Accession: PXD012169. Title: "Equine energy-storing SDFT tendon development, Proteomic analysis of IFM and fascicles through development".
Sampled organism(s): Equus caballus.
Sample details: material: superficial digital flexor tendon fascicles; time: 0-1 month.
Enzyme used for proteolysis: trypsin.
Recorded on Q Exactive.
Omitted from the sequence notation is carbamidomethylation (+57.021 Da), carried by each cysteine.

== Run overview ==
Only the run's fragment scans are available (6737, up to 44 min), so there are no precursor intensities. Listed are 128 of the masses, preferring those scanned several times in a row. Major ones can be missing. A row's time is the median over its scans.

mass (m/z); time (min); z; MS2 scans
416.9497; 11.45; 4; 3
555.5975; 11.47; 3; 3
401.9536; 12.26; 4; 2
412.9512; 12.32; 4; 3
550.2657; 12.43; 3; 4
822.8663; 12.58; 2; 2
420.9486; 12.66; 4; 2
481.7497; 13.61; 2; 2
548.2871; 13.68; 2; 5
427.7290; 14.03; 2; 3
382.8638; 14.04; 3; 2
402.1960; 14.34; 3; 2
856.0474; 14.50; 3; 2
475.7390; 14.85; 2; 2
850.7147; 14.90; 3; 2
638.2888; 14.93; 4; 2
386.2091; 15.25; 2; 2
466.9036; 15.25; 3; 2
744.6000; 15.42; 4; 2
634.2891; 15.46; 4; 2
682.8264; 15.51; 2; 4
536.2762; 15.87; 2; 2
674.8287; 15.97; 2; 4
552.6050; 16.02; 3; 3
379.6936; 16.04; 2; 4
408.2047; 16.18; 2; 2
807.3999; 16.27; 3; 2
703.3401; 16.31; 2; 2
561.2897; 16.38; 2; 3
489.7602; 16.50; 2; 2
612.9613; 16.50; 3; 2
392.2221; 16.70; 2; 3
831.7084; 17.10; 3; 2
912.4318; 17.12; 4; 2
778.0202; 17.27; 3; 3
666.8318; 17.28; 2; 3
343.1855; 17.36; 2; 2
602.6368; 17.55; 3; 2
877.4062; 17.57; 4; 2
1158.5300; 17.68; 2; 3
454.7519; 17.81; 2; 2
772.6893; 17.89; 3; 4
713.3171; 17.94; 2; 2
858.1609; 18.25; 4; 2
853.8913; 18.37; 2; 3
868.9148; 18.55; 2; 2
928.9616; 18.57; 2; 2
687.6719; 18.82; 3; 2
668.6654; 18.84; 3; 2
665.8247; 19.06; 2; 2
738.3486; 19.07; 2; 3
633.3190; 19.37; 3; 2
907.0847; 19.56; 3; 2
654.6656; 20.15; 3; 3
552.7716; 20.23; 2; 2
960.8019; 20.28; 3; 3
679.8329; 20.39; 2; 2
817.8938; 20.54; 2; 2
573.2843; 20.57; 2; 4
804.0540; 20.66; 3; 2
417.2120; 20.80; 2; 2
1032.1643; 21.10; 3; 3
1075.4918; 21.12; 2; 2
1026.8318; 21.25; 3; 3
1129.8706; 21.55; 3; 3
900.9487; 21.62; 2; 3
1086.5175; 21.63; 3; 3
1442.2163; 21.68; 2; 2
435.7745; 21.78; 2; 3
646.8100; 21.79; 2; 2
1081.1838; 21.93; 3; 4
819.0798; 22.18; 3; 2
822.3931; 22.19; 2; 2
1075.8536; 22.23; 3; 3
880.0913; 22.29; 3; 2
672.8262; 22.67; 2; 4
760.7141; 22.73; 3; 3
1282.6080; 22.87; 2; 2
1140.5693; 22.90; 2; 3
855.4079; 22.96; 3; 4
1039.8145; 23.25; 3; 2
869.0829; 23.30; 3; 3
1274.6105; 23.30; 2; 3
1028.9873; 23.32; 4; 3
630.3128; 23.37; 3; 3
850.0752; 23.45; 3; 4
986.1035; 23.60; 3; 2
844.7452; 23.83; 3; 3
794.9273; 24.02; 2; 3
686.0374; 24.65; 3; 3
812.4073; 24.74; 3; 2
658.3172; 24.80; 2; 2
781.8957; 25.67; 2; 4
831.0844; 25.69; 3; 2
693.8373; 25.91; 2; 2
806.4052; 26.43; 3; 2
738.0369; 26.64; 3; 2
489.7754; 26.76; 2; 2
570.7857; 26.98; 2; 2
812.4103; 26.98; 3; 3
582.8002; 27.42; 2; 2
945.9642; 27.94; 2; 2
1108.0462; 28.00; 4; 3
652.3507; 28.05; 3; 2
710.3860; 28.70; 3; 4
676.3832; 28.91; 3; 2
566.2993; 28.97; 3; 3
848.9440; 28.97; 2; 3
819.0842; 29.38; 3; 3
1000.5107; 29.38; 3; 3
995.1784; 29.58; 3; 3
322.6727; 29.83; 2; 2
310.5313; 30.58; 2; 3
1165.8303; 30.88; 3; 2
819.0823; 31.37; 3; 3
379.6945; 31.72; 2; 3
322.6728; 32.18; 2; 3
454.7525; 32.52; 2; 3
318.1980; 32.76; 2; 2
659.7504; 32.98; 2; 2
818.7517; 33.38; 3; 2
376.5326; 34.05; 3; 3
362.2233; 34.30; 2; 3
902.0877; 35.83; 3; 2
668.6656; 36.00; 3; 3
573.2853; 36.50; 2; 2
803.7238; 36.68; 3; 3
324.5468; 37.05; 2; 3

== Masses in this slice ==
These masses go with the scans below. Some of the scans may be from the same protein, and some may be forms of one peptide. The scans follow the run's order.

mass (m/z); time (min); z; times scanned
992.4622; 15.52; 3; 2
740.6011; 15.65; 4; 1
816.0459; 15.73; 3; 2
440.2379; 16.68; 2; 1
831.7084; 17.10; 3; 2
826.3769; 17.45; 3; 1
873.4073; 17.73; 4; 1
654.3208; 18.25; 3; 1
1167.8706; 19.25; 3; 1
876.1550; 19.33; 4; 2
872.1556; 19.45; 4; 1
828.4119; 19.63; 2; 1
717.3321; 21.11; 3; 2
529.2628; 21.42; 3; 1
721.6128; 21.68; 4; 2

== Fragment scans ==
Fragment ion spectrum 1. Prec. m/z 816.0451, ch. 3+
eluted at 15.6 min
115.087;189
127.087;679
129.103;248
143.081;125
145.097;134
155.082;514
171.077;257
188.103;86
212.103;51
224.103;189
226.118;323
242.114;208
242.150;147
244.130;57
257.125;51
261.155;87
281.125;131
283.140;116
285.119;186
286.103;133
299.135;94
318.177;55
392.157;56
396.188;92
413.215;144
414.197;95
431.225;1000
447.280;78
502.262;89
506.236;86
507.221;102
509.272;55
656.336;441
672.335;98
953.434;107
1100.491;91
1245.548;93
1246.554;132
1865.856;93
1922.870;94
Best hit: GPSGPQGPSGP[+15.9949]P[+15.9949]GP[+15.9949]KGNSGEPGAP[+15.9949]GNK, 0.10; GPSGPQGP[+15.9949]SGPP[+15.9949]GP[+15.9949]KGNSGEPGAP[+15.9949]GNK, 0.10; GPSGPQGP[+15.9949]SGP[+15.9949]P[+15.9949]GPKGNSGEPGAP[+15.9949]GNK, 0.10
These differ only in where the modification sits.
Source protein: Collagen type I alpha 1 chain (COL1A1, A0A9L0RB71), if the peptide is right
Peak labels under the best match: 127.087 (a2); 129.103 (y1-H2O); 143.081 (internal GP[+15.9949]-CO); 155.082 (b2); 171.077 (internal GP[+15.9949]); 224.103 (b3-H2O); 226.118 (internal PQ); 242.114 (b3); 242.150 (internal P[+15.9949]K); 244.130 (y2-NH3); 261.155 (y2); 281.125 (b4-H2O); 283.140 (internal GPQ); 285.119 (internal P[+15.9949]GN); 299.135 (b4); 318.177 (y3); 396.188 (b5); 413.215 (y4-H2O); 414.197 (y4-NH3); 431.225 (y4); 502.262 (y5); 506.236 (b6-H2O); 507.221 (b6-NH3); 656.336 (y7); 953.434 (y21-NH3^2+); 1100.491 (y12); 1865.856 (y20); 1922.870 (y21)

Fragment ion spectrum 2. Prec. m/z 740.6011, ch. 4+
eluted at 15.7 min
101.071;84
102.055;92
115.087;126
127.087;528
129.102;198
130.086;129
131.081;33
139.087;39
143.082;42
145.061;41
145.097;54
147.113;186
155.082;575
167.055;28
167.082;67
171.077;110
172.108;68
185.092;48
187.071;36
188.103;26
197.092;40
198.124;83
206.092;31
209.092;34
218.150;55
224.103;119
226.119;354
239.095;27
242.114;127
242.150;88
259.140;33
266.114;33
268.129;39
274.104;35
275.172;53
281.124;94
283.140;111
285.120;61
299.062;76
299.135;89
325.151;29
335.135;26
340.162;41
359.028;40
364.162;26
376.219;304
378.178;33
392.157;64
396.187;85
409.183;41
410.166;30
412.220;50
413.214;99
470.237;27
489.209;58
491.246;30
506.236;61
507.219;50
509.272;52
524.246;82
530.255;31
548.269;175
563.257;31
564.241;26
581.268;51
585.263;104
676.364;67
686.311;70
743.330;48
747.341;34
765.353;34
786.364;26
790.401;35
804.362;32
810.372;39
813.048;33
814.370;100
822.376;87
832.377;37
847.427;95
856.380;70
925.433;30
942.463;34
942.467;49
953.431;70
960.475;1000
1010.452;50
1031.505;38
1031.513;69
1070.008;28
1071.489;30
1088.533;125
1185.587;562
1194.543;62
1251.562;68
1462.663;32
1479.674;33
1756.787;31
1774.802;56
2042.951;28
Best hit: GPSGPQGPSGPP[+15.9949]GP[+15.9949]KGNSGEPGAP[+15.9949]GNKGDTGAK, 0.45; GPSGPQGPSGP[+15.9949]P[+15.9949]GPKGNSGEPGAP[+15.9949]GNKGDTGAK, 0.20
These differ only in where the modification sits.
Source protein: Collagen type I alpha 1 chain (COL1A1, A0A9L0RB71), if the peptide is right
Peak labels under the best match: 101.071 (immonium Q); 102.055 (immonium E); 127.087 (a2); 129.102 (y1-H2O); 130.086 (y1-NH3); 143.082 (internal P[+15.9949]G-CO); 145.061 (internal SG); 147.113 (y1); 155.082 (b2); 167.082 (internal PS-H2O); 171.077 (internal P[+15.9949]G); 185.092 (internal PS); 187.071 (internal GE); 198.124 (internal PQ-CO); 218.150 (y2); 224.103 (b3-H2O); 226.119 (internal PQ); 242.114 (b3); 242.150 (internal P[+15.9949]K); 268.129 (internal GPP[+15.9949]); 274.104 (internal SGE); 275.172 (y3); 281.124 (b4-H2O); 283.140 (internal GPQ); 285.120 (internal P[+15.9949]GN); 299.135 (b4); 325.151 (internal GPP[+15.9949]G); 340.162 (internal GPQG); 376.219 (y4); 378.178 (b5-H2O); 396.187 (b5); 412.220 (internal P[+15.9949]GP[+15.9949]K); 413.214 (internal P[+15.9949]KGN); 470.237 (internal P[+15.9949]GNKG); 491.246 (y5); 506.236 (b6-H2O); 507.219 (b6-NH3); 509.272 (internal PP[+15.9949]GP[+15.9949]K); 524.246 (b6); 530.255 (y6-H2O); 548.269 (y6); 563.257 (b7-H2O); 564.241 (b7-NH3); 581.268 (b7); 585.263 (internal P[+15.9949]GNKGD); 676.364 (y7); 747.341 (b9-H2O); 765.353 (b9); 786.364 (b18-NH3^2+); 790.401 (y8); 804.362 (b10-H2O); 814.370 (b19-H2O^2+); 822.376 (b10); 847.427 (y9); 942.463 (y10-H2O); 960.475 (y10); 1031.513 (y11); 1071.489 (b13-H2O); 1088.533 (y12); 1185.587 (y13); 1756.787 (b20-H2O); 1774.802 (b20)

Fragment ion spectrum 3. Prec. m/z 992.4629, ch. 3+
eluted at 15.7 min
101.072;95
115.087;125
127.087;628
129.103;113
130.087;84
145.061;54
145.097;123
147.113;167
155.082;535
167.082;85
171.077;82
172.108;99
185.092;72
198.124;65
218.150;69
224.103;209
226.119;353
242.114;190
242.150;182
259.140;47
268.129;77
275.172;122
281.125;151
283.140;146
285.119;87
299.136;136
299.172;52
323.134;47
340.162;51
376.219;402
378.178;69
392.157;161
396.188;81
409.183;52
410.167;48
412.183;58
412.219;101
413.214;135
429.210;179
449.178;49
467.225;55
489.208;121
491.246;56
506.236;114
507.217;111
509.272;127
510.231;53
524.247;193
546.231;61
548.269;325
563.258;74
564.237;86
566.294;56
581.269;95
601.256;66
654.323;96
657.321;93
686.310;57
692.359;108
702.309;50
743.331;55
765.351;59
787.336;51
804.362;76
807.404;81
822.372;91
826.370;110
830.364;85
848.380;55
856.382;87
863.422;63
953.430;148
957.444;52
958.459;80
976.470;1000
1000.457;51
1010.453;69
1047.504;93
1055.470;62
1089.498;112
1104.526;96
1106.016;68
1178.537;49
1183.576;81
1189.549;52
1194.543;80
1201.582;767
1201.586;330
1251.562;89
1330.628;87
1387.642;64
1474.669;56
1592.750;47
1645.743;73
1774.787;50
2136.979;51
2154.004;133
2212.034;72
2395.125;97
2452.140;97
Best hit: unassigned

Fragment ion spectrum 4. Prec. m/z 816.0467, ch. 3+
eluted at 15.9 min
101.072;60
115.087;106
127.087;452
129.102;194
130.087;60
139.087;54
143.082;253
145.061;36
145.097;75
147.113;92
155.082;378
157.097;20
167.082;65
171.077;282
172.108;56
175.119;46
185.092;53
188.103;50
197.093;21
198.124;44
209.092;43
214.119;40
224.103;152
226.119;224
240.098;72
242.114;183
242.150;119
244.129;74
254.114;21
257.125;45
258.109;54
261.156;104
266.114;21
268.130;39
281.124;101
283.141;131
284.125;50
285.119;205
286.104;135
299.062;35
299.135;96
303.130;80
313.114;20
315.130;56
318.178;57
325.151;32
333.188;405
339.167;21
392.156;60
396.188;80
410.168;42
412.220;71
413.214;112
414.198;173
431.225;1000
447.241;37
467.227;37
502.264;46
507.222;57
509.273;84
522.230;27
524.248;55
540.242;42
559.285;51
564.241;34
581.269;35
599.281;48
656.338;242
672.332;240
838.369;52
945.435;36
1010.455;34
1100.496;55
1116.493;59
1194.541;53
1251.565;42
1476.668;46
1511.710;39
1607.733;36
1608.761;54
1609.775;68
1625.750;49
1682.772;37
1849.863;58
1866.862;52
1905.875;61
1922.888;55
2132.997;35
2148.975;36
Best hit: GPSGPQGP[+15.9949]SGPP[+15.9949]GPKGNSGEP[+15.9949]GAP[+15.9949]GNK, 0.65
Source protein: Collagen type I alpha 1 chain (COL1A1, A0A9L0RB71), if the peptide is right
Peak labels: 101.072 (immonium Q); 127.087 (a2); 129.102 (y1-H2O); 130.087 (y1-NH3); 143.082 (internal GP[+15.9949]-CO); 145.061 (internal SG); 147.113 (y1); 155.082 (b2); 157.097 (internal PS-CO); 167.082 (internal PS-H2O); 171.077 (internal GP[+15.9949]); 185.092 (internal PS); 198.124 (internal PQ-CO); 214.119 (a3); 224.103 (b3-H2O); 226.119 (internal PQ); 240.098 (internal GP[+15.9949]S-H2O); 242.114 (b3); 244.129 (y2-NH3); 258.109 (internal GP[+15.9949]S); 261.156 (y2); 268.130 (internal GPP[+15.9949]); 281.124 (b4-H2O); 283.141 (internal GPQ); 285.119 (internal P[+15.9949]GN); 299.135 (b4); 315.130 (internal GP[+15.9949]SG); 318.178 (y3); 325.151 (internal GPP[+15.9949]G); 339.167 (internal PSGP); 396.188 (b5); 413.214 (y4-H2O); 414.198 (y4-NH3); 431.225 (y4); 467.227 (internal PSGPQ); 502.264 (y5); 507.222 (b6-NH3); 524.248 (b6); 540.242 (internal PQGP[+15.9949]SG); 559.285 (y6); 564.241 (b7-NH3); 581.269 (b7); 672.332 (y7); 838.369 (b10); 945.435 (y10); 1116.493 (y12); 1511.710 (y16); 1608.761 (y17); 1609.775 (y17 isotope); 1905.875 (y21-NH3); 1922.888 (y21)

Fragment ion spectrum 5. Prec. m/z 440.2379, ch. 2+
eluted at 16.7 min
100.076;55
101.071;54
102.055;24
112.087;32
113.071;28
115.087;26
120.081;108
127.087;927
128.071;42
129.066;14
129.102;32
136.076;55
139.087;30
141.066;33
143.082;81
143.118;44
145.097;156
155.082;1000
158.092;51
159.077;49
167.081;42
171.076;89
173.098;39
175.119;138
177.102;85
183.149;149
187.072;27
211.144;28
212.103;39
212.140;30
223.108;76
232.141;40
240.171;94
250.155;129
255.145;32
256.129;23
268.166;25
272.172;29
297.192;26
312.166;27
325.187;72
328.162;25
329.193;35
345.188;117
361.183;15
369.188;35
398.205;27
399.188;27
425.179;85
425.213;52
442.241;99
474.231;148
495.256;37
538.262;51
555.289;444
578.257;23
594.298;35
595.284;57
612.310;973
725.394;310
Best hit: GPIGPEGPR, 0.99
Source protein: Collagen alpha-1(XXI) chain (COL21A1, F6S2J9)
Peak labels: 102.055 (immonium E); 112.087 (immonium R-NH3); 127.087 (a2); 155.082 (b2); 158.092 (y1-NH3); 159.077 (internal EG-CO); 175.119 (y1); 183.149 (internal PI-CO); 187.072 (internal EG); 211.144 (internal PI); 240.171 (a3); 250.155 (b3-H2O); 255.145 (y2-NH3); 268.166 (b3); 272.172 (y2); 297.192 (a4); 312.166 (y3-NH3); 325.187 (b4); 329.193 (y3); 538.262 (y5-NH3); 555.289 (y5); 594.298 (y6-H2O); 595.284 (y6-NH3); 612.310 (y6); 725.394 (y7)

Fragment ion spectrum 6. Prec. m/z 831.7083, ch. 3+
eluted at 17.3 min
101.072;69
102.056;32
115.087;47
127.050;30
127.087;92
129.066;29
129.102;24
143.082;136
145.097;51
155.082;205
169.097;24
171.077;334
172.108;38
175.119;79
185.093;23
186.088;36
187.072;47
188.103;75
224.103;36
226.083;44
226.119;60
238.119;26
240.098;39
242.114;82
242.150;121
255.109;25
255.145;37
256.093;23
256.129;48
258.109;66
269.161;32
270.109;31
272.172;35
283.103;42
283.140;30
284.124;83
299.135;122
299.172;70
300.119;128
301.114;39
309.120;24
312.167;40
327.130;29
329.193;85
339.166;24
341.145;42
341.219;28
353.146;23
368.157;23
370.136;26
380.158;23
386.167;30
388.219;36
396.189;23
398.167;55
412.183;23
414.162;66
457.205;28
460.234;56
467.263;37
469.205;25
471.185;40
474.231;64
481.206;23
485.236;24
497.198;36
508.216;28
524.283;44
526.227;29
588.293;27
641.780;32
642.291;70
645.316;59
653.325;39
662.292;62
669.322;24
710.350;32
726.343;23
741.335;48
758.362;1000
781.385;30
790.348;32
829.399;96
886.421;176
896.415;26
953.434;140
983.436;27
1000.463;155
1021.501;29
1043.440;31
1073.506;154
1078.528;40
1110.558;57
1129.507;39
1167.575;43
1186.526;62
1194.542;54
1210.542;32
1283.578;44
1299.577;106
Best hit: GDAGPAGP[+15.9949]KGEP[+15.9949]GSPGENGAP[+15.9949]GQMGPR, 0.30; GDAGPAGP[+15.9949]KGEPGSP[+15.9949]GENGAP[+15.9949]GQMGPR, 0.10
These differ only in where the modification sits.
Source protein: Collagen type I alpha 1 chain (COL1A1, A0A9L0RB71), if the peptide is right
Peak labels under the best match: 101.072 (immonium Q); 102.056 (immonium E); 127.087 (internal GP-CO); 129.066 (internal AG); 143.082 (internal GP[+15.9949]-CO); 155.082 (internal GP); 169.097 (internal PA); 171.077 (internal GP[+15.9949]); 175.119 (y1); 185.093 (internal SP); 186.088 (internal GQ); 187.072 (internal DA); 226.083 (b3-H2O); 226.119 (internal AGP); 240.098 (internal P[+15.9949]GS-H2O); 242.114 (internal AGP[+15.9949]); 242.150 (internal P[+15.9949]K); 255.145 (y2-NH3); 258.109 (internal P[+15.9949]GS); 272.172 (y2); 283.103 (b4-H2O); 283.140 (internal GPAG); 284.124 (internal PGE); 299.135 (internal P[+15.9949]GQ); 299.172 (internal GP[+15.9949]K); 300.119 (internal GEP[+15.9949]); 301.114 (b4); 312.167 (y3-NH3); 329.193 (y3); 339.166 (internal PAGP[+15.9949]); 341.145 (internal DAGP); 380.158 (b5-H2O); 398.167 (b5); 412.183 (internal P[+15.9949]GSPG); 460.234 (y4); 467.263 (internal PAGP[+15.9949]K); 469.205 (b6); 508.216 (b7-H2O); 524.283 (internal PAGP[+15.9949]KG); 526.227 (b7); 588.293 (y5); 642.291 (y13^2+); 645.316 (y6); 741.335 (y7-NH3); 758.362 (y7); 829.399 (y8); 886.421 (y9); 953.434 (b11); 983.436 (y10-NH3); 1000.463 (y10); 1129.507 (y11); 1186.526 (y12); 1210.542 (b14); 1283.578 (y13)

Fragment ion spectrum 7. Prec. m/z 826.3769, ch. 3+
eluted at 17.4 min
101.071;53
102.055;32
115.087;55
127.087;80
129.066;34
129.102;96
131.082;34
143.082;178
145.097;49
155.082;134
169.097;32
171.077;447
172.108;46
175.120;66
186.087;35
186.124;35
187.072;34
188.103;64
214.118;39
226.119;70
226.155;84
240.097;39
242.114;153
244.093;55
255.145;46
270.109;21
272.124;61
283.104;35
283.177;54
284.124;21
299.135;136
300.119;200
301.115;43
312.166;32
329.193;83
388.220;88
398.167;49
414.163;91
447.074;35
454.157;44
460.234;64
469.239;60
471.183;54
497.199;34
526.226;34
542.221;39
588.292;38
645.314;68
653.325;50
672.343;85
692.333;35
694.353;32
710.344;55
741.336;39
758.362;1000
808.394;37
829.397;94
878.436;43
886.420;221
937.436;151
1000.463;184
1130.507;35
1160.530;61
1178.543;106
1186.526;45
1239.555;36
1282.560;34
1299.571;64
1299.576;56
Best hit: GDAGPAGPKGEPGSP[+15.9949]GENGAP[+15.9949]GQMGPR, 0.90
Source protein: Collagen type I alpha 1 chain (COL1A1, A0A9L0RB71)
Peak labels: 101.071 (immonium Q); 102.055 (immonium E); 127.087 (internal GP-CO); 129.066 (internal AG); 143.082 (internal P[+15.9949]G-CO); 155.082 (internal GP); 169.097 (internal PA); 171.077 (internal P[+15.9949]G); 175.120 (y1); 186.087 (internal GQ); 186.124 (internal KG); 187.072 (internal DA); 226.119 (internal AGP); 226.155 (internal PK); 242.114 (internal PGS); 244.093 (b3); 255.145 (y2-NH3); 283.104 (b4-H2O); 283.177 (internal GPK); 284.124 (internal GEP); 299.135 (internal P[+15.9949]GQ); 300.119 (internal P[+15.9949]GE); 301.115 (b4); 312.166 (y3-NH3); 329.193 (y3); 398.167 (b5); 414.163 (internal P[+15.9949]GEN); 460.234 (y4); 471.183 (internal P[+15.9949]GENG); 526.226 (b7); 542.221 (internal P[+15.9949]GENGA); 588.292 (y5); 645.314 (y6); 741.336 (y7-NH3); 758.362 (y7); 808.394 (b10); 829.397 (y8); 886.420 (y9); 937.436 (b11); 1000.463 (y10); 1160.530 (b14-H2O); 1178.543 (b14); 1186.526 (y12); 1299.576 (y13)

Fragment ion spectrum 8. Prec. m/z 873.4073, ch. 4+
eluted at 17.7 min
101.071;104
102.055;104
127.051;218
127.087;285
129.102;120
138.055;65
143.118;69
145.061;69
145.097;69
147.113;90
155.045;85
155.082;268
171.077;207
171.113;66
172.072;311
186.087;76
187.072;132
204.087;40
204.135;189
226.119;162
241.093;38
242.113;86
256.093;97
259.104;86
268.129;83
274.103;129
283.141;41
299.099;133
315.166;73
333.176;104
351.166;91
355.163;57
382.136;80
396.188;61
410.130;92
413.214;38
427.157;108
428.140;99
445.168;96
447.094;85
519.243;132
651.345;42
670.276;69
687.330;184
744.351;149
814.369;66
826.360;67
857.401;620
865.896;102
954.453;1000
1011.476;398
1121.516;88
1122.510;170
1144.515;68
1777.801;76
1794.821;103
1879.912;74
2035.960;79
Best hit: GNSGEP[+15.9949]GAP[+15.9949]GNKGDTGAKGEP[+15.9949]GPTGIQGPP[+15.9949]GPAGEEGK, 0.30; GNSGEPGAP[+15.9949]GNKGDTGAKGEP[+15.9949]GP[+15.9949]TGIQGPP[+15.9949]GPAGEEGK, 0.05
These differ only in where the modification sits.
Source protein: Collagen type I alpha 1 chain (COL1A1, A0A9L0RB71), if the peptide is right
Peak labels under the best match: 101.071 (immonium Q); 102.055 (immonium E); 127.051 (internal SG-H2O); 127.087 (internal GP-CO); 129.102 (y1-H2O); 143.118 (internal GI-CO); 145.061 (internal SG); 147.113 (y1); 155.045 (b2-NH3); 155.082 (internal GP); 171.077 (internal P[+15.9949]G); 171.113 (internal GI); 172.072 (b2); 186.087 (internal QG); 187.072 (internal GE); 204.135 (y2); 226.119 (internal GPA); 241.093 (b3-H2O); 242.113 (internal P[+15.9949]GA); 256.093 (internal SGE-H2O); 259.104 (b3); 268.129 (internal P[+15.9949]GP); 274.103 (internal SGE); 283.141 (internal QGP); 299.099 (b4-NH3); 315.166 (y3-H2O); 333.176 (y3); 355.163 (internal P[+15.9949]GAP[+15.9949]); 396.188 (internal QGPP[+15.9949]); 413.214 (internal P[+15.9949]GNK); 427.157 (b5-H2O); 428.140 (b5-NH3); 445.168 (b5); 519.243 (y5); 687.330 (y7); 744.351 (y8); 814.369 (b18^2+); 857.401 (y9); 954.453 (y10); 1011.476 (y11); 1121.516 (y12-H2O); 1122.510 (y12-NH3)

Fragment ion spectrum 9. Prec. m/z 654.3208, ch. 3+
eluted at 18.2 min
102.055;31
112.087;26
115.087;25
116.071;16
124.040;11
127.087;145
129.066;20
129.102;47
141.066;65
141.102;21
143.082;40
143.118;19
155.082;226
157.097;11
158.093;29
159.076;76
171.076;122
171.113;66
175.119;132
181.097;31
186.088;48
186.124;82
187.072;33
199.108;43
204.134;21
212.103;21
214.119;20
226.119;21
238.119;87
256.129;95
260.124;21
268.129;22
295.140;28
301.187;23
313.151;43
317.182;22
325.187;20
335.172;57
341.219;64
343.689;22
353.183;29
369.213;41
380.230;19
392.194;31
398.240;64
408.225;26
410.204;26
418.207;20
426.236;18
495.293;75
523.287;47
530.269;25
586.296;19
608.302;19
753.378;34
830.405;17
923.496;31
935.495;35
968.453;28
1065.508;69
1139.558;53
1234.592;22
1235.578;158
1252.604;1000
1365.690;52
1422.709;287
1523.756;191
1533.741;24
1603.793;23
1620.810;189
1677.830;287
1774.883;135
Best hit: GEPGPTGLP[+15.9949]GPP[+15.9949]GERGGP[+15.9949]GAR, 0.75
Source protein: Collagen type I alpha 1 chain (COL1A1, A0A9L0RB71), if the peptide is right
Peak labels: 102.055 (immonium E); 112.087 (immonium R-NH3); 127.087 (internal PG-CO); 129.066 (internal GA); 143.082 (internal P[+15.9949]G-CO); 143.118 (internal GL-CO); 155.082 (internal PG); 158.093 (y1-NH3); 159.076 (a2); 171.076 (internal P[+15.9949]G); 171.113 (internal GL); 175.119 (y1); 181.097 (internal PT-H2O); 187.072 (b2); 199.108 (internal PT); 256.129 (a3); 268.129 (internal P[+15.9949]GP); 313.151 (internal GPTG); 335.172 (y7-NH3^2+); 343.689 (y7^2+); 353.183 (internal PGPT); 369.213 (internal PTGL); 410.204 (internal PGPTG); 523.287 (internal PGPTGL); 530.269 (y6); 753.378 (y16-H2O^2+); 968.453 (y10-NH3); 1065.508 (y11-NH3); 1139.558 (y12); 1234.592 (y13-H2O); 1235.578 (y13-NH3); 1252.604 (y13); 1365.690 (y14); 1422.709 (y15); 1523.756 (y16); 1603.793 (y17-NH3); 1620.810 (y17); 1677.830 (y18); 1774.883 (y19)

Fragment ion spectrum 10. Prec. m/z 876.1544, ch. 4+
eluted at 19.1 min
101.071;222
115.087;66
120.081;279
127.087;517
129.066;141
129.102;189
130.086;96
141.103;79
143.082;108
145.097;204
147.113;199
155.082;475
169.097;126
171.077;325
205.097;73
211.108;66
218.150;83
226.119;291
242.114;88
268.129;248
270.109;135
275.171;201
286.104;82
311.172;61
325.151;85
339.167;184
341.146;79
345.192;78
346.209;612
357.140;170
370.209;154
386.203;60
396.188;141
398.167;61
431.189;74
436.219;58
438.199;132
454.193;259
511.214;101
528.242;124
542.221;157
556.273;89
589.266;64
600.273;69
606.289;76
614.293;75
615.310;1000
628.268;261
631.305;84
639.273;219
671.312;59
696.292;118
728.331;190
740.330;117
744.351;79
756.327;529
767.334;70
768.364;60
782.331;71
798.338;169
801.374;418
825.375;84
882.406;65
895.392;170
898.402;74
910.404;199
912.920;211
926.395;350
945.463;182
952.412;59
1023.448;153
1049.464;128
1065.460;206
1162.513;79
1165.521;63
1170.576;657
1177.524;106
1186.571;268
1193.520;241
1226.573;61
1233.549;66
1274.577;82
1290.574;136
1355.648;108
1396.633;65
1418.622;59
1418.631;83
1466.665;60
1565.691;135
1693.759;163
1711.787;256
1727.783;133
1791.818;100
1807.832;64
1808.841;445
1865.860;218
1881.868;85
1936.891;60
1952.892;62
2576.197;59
Best hit: unknown

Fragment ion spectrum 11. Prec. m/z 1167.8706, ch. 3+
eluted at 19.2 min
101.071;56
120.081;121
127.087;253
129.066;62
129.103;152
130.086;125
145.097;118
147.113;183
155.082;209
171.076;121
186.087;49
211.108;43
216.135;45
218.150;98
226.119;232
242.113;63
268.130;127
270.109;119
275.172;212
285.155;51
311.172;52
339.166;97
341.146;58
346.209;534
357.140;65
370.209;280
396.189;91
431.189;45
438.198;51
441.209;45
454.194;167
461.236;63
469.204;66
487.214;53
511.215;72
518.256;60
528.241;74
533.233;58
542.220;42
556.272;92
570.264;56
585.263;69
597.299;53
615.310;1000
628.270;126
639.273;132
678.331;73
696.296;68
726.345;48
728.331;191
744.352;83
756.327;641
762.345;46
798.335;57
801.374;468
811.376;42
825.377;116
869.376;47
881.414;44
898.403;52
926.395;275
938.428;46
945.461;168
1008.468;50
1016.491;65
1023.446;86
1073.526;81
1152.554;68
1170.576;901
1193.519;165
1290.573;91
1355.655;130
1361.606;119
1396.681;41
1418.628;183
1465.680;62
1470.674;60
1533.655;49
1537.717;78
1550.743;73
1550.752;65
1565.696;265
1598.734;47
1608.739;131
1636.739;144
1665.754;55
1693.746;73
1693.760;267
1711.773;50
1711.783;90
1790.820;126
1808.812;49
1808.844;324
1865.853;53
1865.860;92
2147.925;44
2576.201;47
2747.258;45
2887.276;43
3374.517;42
Best hit: unassigned

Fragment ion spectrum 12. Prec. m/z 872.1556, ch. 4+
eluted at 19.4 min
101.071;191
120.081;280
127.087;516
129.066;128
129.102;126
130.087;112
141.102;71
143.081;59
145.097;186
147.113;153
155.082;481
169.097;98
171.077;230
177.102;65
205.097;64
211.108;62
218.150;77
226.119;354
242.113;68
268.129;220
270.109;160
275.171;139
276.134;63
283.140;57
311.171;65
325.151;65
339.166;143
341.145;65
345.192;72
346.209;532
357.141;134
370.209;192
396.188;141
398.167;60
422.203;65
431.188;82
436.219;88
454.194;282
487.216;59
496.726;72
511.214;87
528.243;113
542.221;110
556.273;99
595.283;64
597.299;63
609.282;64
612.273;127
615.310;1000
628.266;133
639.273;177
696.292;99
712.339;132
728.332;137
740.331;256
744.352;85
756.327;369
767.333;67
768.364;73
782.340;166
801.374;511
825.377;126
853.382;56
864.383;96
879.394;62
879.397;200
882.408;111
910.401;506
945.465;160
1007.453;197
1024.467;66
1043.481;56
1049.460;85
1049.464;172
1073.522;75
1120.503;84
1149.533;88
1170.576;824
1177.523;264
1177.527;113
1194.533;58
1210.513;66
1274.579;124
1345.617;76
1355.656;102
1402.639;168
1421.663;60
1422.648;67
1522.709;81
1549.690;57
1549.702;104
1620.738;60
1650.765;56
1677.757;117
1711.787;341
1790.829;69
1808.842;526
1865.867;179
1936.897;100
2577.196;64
Best hit: no confident match

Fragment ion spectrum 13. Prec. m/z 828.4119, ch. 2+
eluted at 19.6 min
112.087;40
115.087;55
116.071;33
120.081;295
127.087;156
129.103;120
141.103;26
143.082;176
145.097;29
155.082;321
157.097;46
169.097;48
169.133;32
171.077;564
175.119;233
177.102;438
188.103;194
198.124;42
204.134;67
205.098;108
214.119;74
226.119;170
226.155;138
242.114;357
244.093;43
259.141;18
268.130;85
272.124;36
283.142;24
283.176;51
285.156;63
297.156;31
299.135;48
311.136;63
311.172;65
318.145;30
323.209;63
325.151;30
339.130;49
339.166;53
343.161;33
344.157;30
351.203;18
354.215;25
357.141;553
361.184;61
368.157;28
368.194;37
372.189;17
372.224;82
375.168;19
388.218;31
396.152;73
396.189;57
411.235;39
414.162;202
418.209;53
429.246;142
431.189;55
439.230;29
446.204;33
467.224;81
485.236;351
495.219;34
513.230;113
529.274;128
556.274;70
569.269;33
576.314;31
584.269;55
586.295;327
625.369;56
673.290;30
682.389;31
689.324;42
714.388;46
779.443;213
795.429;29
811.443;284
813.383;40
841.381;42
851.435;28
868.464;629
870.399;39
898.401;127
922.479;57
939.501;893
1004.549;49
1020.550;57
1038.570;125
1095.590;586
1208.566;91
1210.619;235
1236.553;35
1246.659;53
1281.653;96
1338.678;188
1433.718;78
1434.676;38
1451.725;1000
Best hit: GFP[+15.9949]GADGVAGPKGPAGER, 0.90
Source protein: Collagen type I alpha 1 chain (COL1A1, A0A9L0RB71)
Peak labels: 112.087 (immonium R-NH3); 120.081 (immonium F); 127.087 (internal GP-CO); 129.103 (internal GV-CO); 141.103 (internal PA-CO); 143.082 (internal P[+15.9949]G-CO); 155.082 (internal GP); 157.097 (internal GV); 169.097 (internal PA); 171.077 (internal P[+15.9949]G); 175.119 (y1); 177.102 (a2); 205.098 (b2); 226.119 (internal AGP); 226.155 (internal PK); 242.114 (internal P[+15.9949]GA); 244.093 (internal GAD); 272.124 (internal DGV); 283.142 (internal GPAG); 283.176 (internal GPK); 285.156 (internal GVAG); 318.145 (b3); 343.161 (internal ADGV); 344.157 (y3-NH3); 354.215 (internal AGPK); 357.141 (internal P[+15.9949]GAD); 361.184 (y3); 375.168 (b4); 414.162 (internal P[+15.9949]GADG); 418.209 (a5); 446.204 (b5); 513.230 (internal P[+15.9949]GADGV); 529.274 (y5); 569.269 (y6-NH3); 586.295 (y6); 714.388 (y7); 811.443 (y8); 851.435 (y9-NH3); 868.464 (y9); 922.479 (y10-NH3); 939.501 (y10); 1020.550 (y11-H2O); 1038.570 (y11); 1095.590 (y12); 1210.619 (y13); 1281.653 (y14); 1338.678 (y15); 1433.718 (y16-H2O); 1451.725 (y16)

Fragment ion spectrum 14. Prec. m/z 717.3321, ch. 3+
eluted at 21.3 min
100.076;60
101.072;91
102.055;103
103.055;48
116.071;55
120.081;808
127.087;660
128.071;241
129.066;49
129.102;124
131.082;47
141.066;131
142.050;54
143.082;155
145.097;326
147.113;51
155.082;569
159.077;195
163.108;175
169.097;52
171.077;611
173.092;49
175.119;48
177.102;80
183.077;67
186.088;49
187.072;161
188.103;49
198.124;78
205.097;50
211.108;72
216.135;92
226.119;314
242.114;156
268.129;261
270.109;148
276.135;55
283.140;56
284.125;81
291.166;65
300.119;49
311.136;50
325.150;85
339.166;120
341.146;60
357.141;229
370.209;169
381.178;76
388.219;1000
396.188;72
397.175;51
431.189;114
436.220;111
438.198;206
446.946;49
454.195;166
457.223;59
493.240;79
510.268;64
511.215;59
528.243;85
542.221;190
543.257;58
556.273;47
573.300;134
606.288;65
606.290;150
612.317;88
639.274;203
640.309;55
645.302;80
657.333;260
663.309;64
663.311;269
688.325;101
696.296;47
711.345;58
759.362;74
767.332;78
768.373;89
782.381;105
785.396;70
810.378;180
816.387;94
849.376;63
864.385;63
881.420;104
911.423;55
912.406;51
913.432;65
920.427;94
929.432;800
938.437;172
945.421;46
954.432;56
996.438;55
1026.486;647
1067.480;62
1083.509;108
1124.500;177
Best hit: GEP[+15.9949]GPP[+15.9949]GPAGFAGPP[+15.9949]GADGQP[+15.9949]GAK, 0.65
Source protein: Collagen type I alpha 1 chain (COL1A1, A0A9L0RB71), if the peptide is right
Peak labels: 101.072 (immonium Q); 102.055 (immonium E); 120.081 (immonium F); 129.102 (y1-H2O); 147.113 (y1); 159.077 (a2); 187.072 (b2); 226.119 (internal GPA); 242.114 (internal P[+15.9949]GA); 268.129 (internal P[+15.9949]GP); 276.135 (internal AGF); 283.140 (internal GPAG); 300.119 (b3); 325.150 (internal GPP[+15.9949]G); 339.166 (internal P[+15.9949]GPA); 357.141 (b4); 370.209 (y4-H2O); 381.178 (internal P[+15.9949]GPP[+15.9949]); 388.219 (y4); 396.188 (internal P[+15.9949]GPAG); 397.175 (internal EP[+15.9949]GP); 436.220 (internal PP[+15.9949]GPA); 438.198 (internal P[+15.9949]GPP[+15.9949]G); 454.195 (b5); 493.240 (internal PP[+15.9949]GPAG); 511.215 (internal PP[+15.9949]GADG); 542.221 (internal P[+15.9949]GADGQ); 543.257 (internal P[+15.9949]GPAGF); 556.273 (y6-NH3); 573.300 (y6); 688.325 (y7); 759.362 (y8); 816.387 (y9); 849.376 (b10); 911.423 (y10-H2O); 912.406 (y10-NH3); 929.432 (y10); 996.438 (b11); 1026.486 (y11); 1067.480 (b12); 1083.509 (y12); 1124.500 (b13)

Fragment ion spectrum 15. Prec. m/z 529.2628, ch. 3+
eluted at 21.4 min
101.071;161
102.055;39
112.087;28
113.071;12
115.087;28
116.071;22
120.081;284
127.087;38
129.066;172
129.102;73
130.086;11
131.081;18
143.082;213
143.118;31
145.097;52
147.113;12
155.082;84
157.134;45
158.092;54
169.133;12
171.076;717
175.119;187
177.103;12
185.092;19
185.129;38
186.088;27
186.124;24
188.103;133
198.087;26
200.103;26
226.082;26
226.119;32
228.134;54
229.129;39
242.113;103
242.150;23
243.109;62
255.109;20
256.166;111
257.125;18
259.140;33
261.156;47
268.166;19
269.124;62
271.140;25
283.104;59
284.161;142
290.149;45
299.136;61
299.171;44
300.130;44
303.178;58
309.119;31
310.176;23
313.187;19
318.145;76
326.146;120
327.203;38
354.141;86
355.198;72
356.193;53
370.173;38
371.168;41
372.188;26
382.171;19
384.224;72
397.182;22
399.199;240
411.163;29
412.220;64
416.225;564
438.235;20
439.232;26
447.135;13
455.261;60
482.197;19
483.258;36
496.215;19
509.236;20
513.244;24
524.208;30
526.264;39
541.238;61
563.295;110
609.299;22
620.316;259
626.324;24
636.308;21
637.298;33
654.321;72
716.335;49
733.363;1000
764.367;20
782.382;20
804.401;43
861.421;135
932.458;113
Best hit: GANGAP[+15.9949]GIAGAP[+15.9949]GFP[+15.9949]GAR, 0.75
Source protein: Collagen type I alpha 1 chain (COL1A1, A0A9L0RB71), if the peptide is right
Peak labels: 101.071 (a2); 112.087 (immonium R-NH3); 120.081 (immonium F); 129.066 (b2); 143.082 (internal P[+15.9949]G-CO); 157.134 (internal IA-CO); 158.092 (y1-NH3); 171.076 (internal P[+15.9949]G); 175.119 (y1); 185.092 (internal AP[+15.9949]); 185.129 (internal IA); 186.088 (internal AN); 200.103 (y4-NH3^2+); 226.082 (b3-NH3); 229.129 (y2-NH3); 242.113 (internal GAP[+15.9949]); 242.150 (internal GIA); 243.109 (b3); 283.104 (b4-NH3); 284.161 (internal P[+15.9949]GI); 299.136 (internal GAP[+15.9949]G); 299.171 (internal GIAG); 300.130 (b4); 303.178 (y3); 313.187 (internal IAGA); 318.145 (internal P[+15.9949]GF); 354.141 (b5-NH3); 355.198 (internal AP[+15.9949]GI); 371.168 (b5); 399.199 (y4-NH3); 412.220 (internal P[+15.9949]GIAG); 416.225 (y4); 483.258 (internal P[+15.9949]GIAGA); 513.244 (a7); 524.208 (b7-NH3); 541.238 (b7); 563.295 (y5); 620.316 (y6); 626.324 (a8); 636.308 (b8-H2O); 637.298 (b8-NH3); 654.321 (b8); 716.335 (y7-NH3); 733.363 (y7); 764.367 (b10-H2O); 782.382 (b10); 804.401 (y8); 861.421 (y9); 932.458 (y10)

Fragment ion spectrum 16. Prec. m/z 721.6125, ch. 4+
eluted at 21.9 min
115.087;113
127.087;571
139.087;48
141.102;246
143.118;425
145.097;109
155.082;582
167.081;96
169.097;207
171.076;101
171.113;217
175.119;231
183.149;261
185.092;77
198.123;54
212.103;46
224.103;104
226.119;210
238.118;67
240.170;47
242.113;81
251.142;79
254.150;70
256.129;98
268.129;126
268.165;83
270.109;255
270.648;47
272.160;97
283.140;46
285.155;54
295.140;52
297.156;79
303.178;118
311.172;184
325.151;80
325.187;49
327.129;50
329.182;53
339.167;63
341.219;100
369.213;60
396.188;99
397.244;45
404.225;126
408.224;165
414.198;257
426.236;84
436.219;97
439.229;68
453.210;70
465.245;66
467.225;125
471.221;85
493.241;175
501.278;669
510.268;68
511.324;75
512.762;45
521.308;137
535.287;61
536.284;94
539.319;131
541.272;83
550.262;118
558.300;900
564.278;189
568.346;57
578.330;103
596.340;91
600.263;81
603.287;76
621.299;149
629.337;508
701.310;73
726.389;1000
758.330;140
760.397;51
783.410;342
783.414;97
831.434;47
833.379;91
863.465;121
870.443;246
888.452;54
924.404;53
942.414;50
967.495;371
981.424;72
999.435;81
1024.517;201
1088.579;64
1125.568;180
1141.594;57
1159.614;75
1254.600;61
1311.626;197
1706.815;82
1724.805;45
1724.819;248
Best hit: GLTGPIGPP[+15.9949]GPAGAP[+15.9949]GDKGETGPSGPAGPTGAR, 0.70
Source protein: Collagen type I alpha 1 chain (COL1A1, A0A9L0RB71), if the peptide is right
Peak labels: 127.087 (internal GP-CO); 141.102 (internal PA-CO); 143.118 (a2); 155.082 (internal GP); 169.097 (internal PA); 171.076 (internal P[+15.9949]G); 171.113 (b2); 175.119 (y1); 185.092 (internal AP[+15.9949]); 226.119 (internal GPA); 238.118 (internal TGP-H2O); 242.113 (internal GAP[+15.9949]); 251.142 (y5^2+); 254.150 (b3-H2O); 256.129 (internal TGP); 268.129 (internal GPP[+15.9949]); 268.165 (internal GPI); 270.648 (y6-H2O^2+); 272.160 (b3); 283.140 (internal GPAG); 297.156 (internal PAGA); 303.178 (y3); 311.172 (b4-H2O); 325.151 (internal GPP[+15.9949]G); 325.187 (internal GPIG); 329.182 (b4); 339.167 (internal P[+15.9949]GPA); 369.213 (internal LTGP); 396.188 (internal P[+15.9949]GPAG); 404.225 (y4); 408.224 (b5-H2O); 414.198 (internal P[+15.9949]GDK); 426.236 (b5); 436.219 (internal PP[+15.9949]GPA); 467.225 (internal P[+15.9949]GPAGA); 471.221 (internal P[+15.9949]GDKG); 493.241 (internal PP[+15.9949]GPAG); 501.278 (y5); 511.324 (a6); 512.762 (y12^2+); 521.308 (b6-H2O); 535.287 (internal PIGPP[+15.9949]G); 539.319 (b6); 541.272 (y6-NH3); 558.300 (y6); 568.346 (a7); 578.330 (b7-H2O); 596.340 (b7); 600.263 (internal P[+15.9949]GDKGE); 629.337 (y7); 726.389 (y8); 783.410 (y9); 863.465 (b10); 870.443 (y10); 967.495 (y11); 1024.517 (y12); 1088.579 (b13); 1125.568 (y13); 1141.594 (b14-H2O); 1159.614 (b14); 1254.600 (y14); 1311.626 (y15); 1706.815 (y19-H2O); 1724.819 (y19)

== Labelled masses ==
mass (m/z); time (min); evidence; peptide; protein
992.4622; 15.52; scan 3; unlabelled; -
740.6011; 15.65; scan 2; GPSGPQGPSGPP[+15.9949]GP[+15.9949]KGNSGEPGAP[+15.9949]GNKGDTGAK (only a guess); COL1A1, if the peptide is right
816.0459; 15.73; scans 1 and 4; GPSGPQGP[+15.9949]SGPP[+15.9949]GPKGNSGEP[+15.9949]GAP[+15.9949]GNK (uncertain); COL1A1, if the peptide is right
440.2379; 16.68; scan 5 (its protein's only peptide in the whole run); GPIGPEGPR; COL21A1 (rests on one peptide)
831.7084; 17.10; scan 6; GDAGPAGP[+15.9949]KGEP[+15.9949]GSPGENGAP[+15.9949]GQMGPR (only a guess); COL1A1, if the peptide is right
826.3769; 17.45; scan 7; GDAGPAGPKGEPGSP[+15.9949]GENGAP[+15.9949]GQMGPR; COL1A1
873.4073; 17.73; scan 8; GNSGEP[+15.9949]GAP[+15.9949]GNKGDTGAKGEP[+15.9949]GPTGIQGPP[+15.9949]GPAGEEGK (only a guess); COL1A1, if the peptide is right
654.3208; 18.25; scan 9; GEPGPTGLP[+15.9949]GPP[+15.9949]GERGGP[+15.9949]GAR (uncertain); COL1A1, if the peptide is right
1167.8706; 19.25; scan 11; unlabelled; -
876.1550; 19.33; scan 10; unlabelled; -
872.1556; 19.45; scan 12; unlabelled; -
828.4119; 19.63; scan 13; GFP[+15.9949]GADGVAGPKGPAGER; COL1A1
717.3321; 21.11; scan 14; GEP[+15.9949]GPP[+15.9949]GPAGFAGPP[+15.9949]GADGQP[+15.9949]GAK (uncertain); COL1A1, if the peptide is right
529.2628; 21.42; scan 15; GANGAP[+15.9949]GIAGAP[+15.9949]GFP[+15.9949]GAR (uncertain); COL1A1, if the peptide is right
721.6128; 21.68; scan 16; GLTGPIGPP[+15.9949]GPAGAP[+15.9949]GDKGETGPSGPAGPTGAR (uncertain); COL1A1, if the peptide is right

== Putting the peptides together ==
- Scans 7 and 13: 2 peptides of Collagen type I alpha 1 chain (COL1A1, A0A9L0RB71). These scans cover residues 269-295 and 485-502 of its 1455 residues. Scans 1, 2, 4, 6, 8, 9, 14, 15 and 16 may belong here too.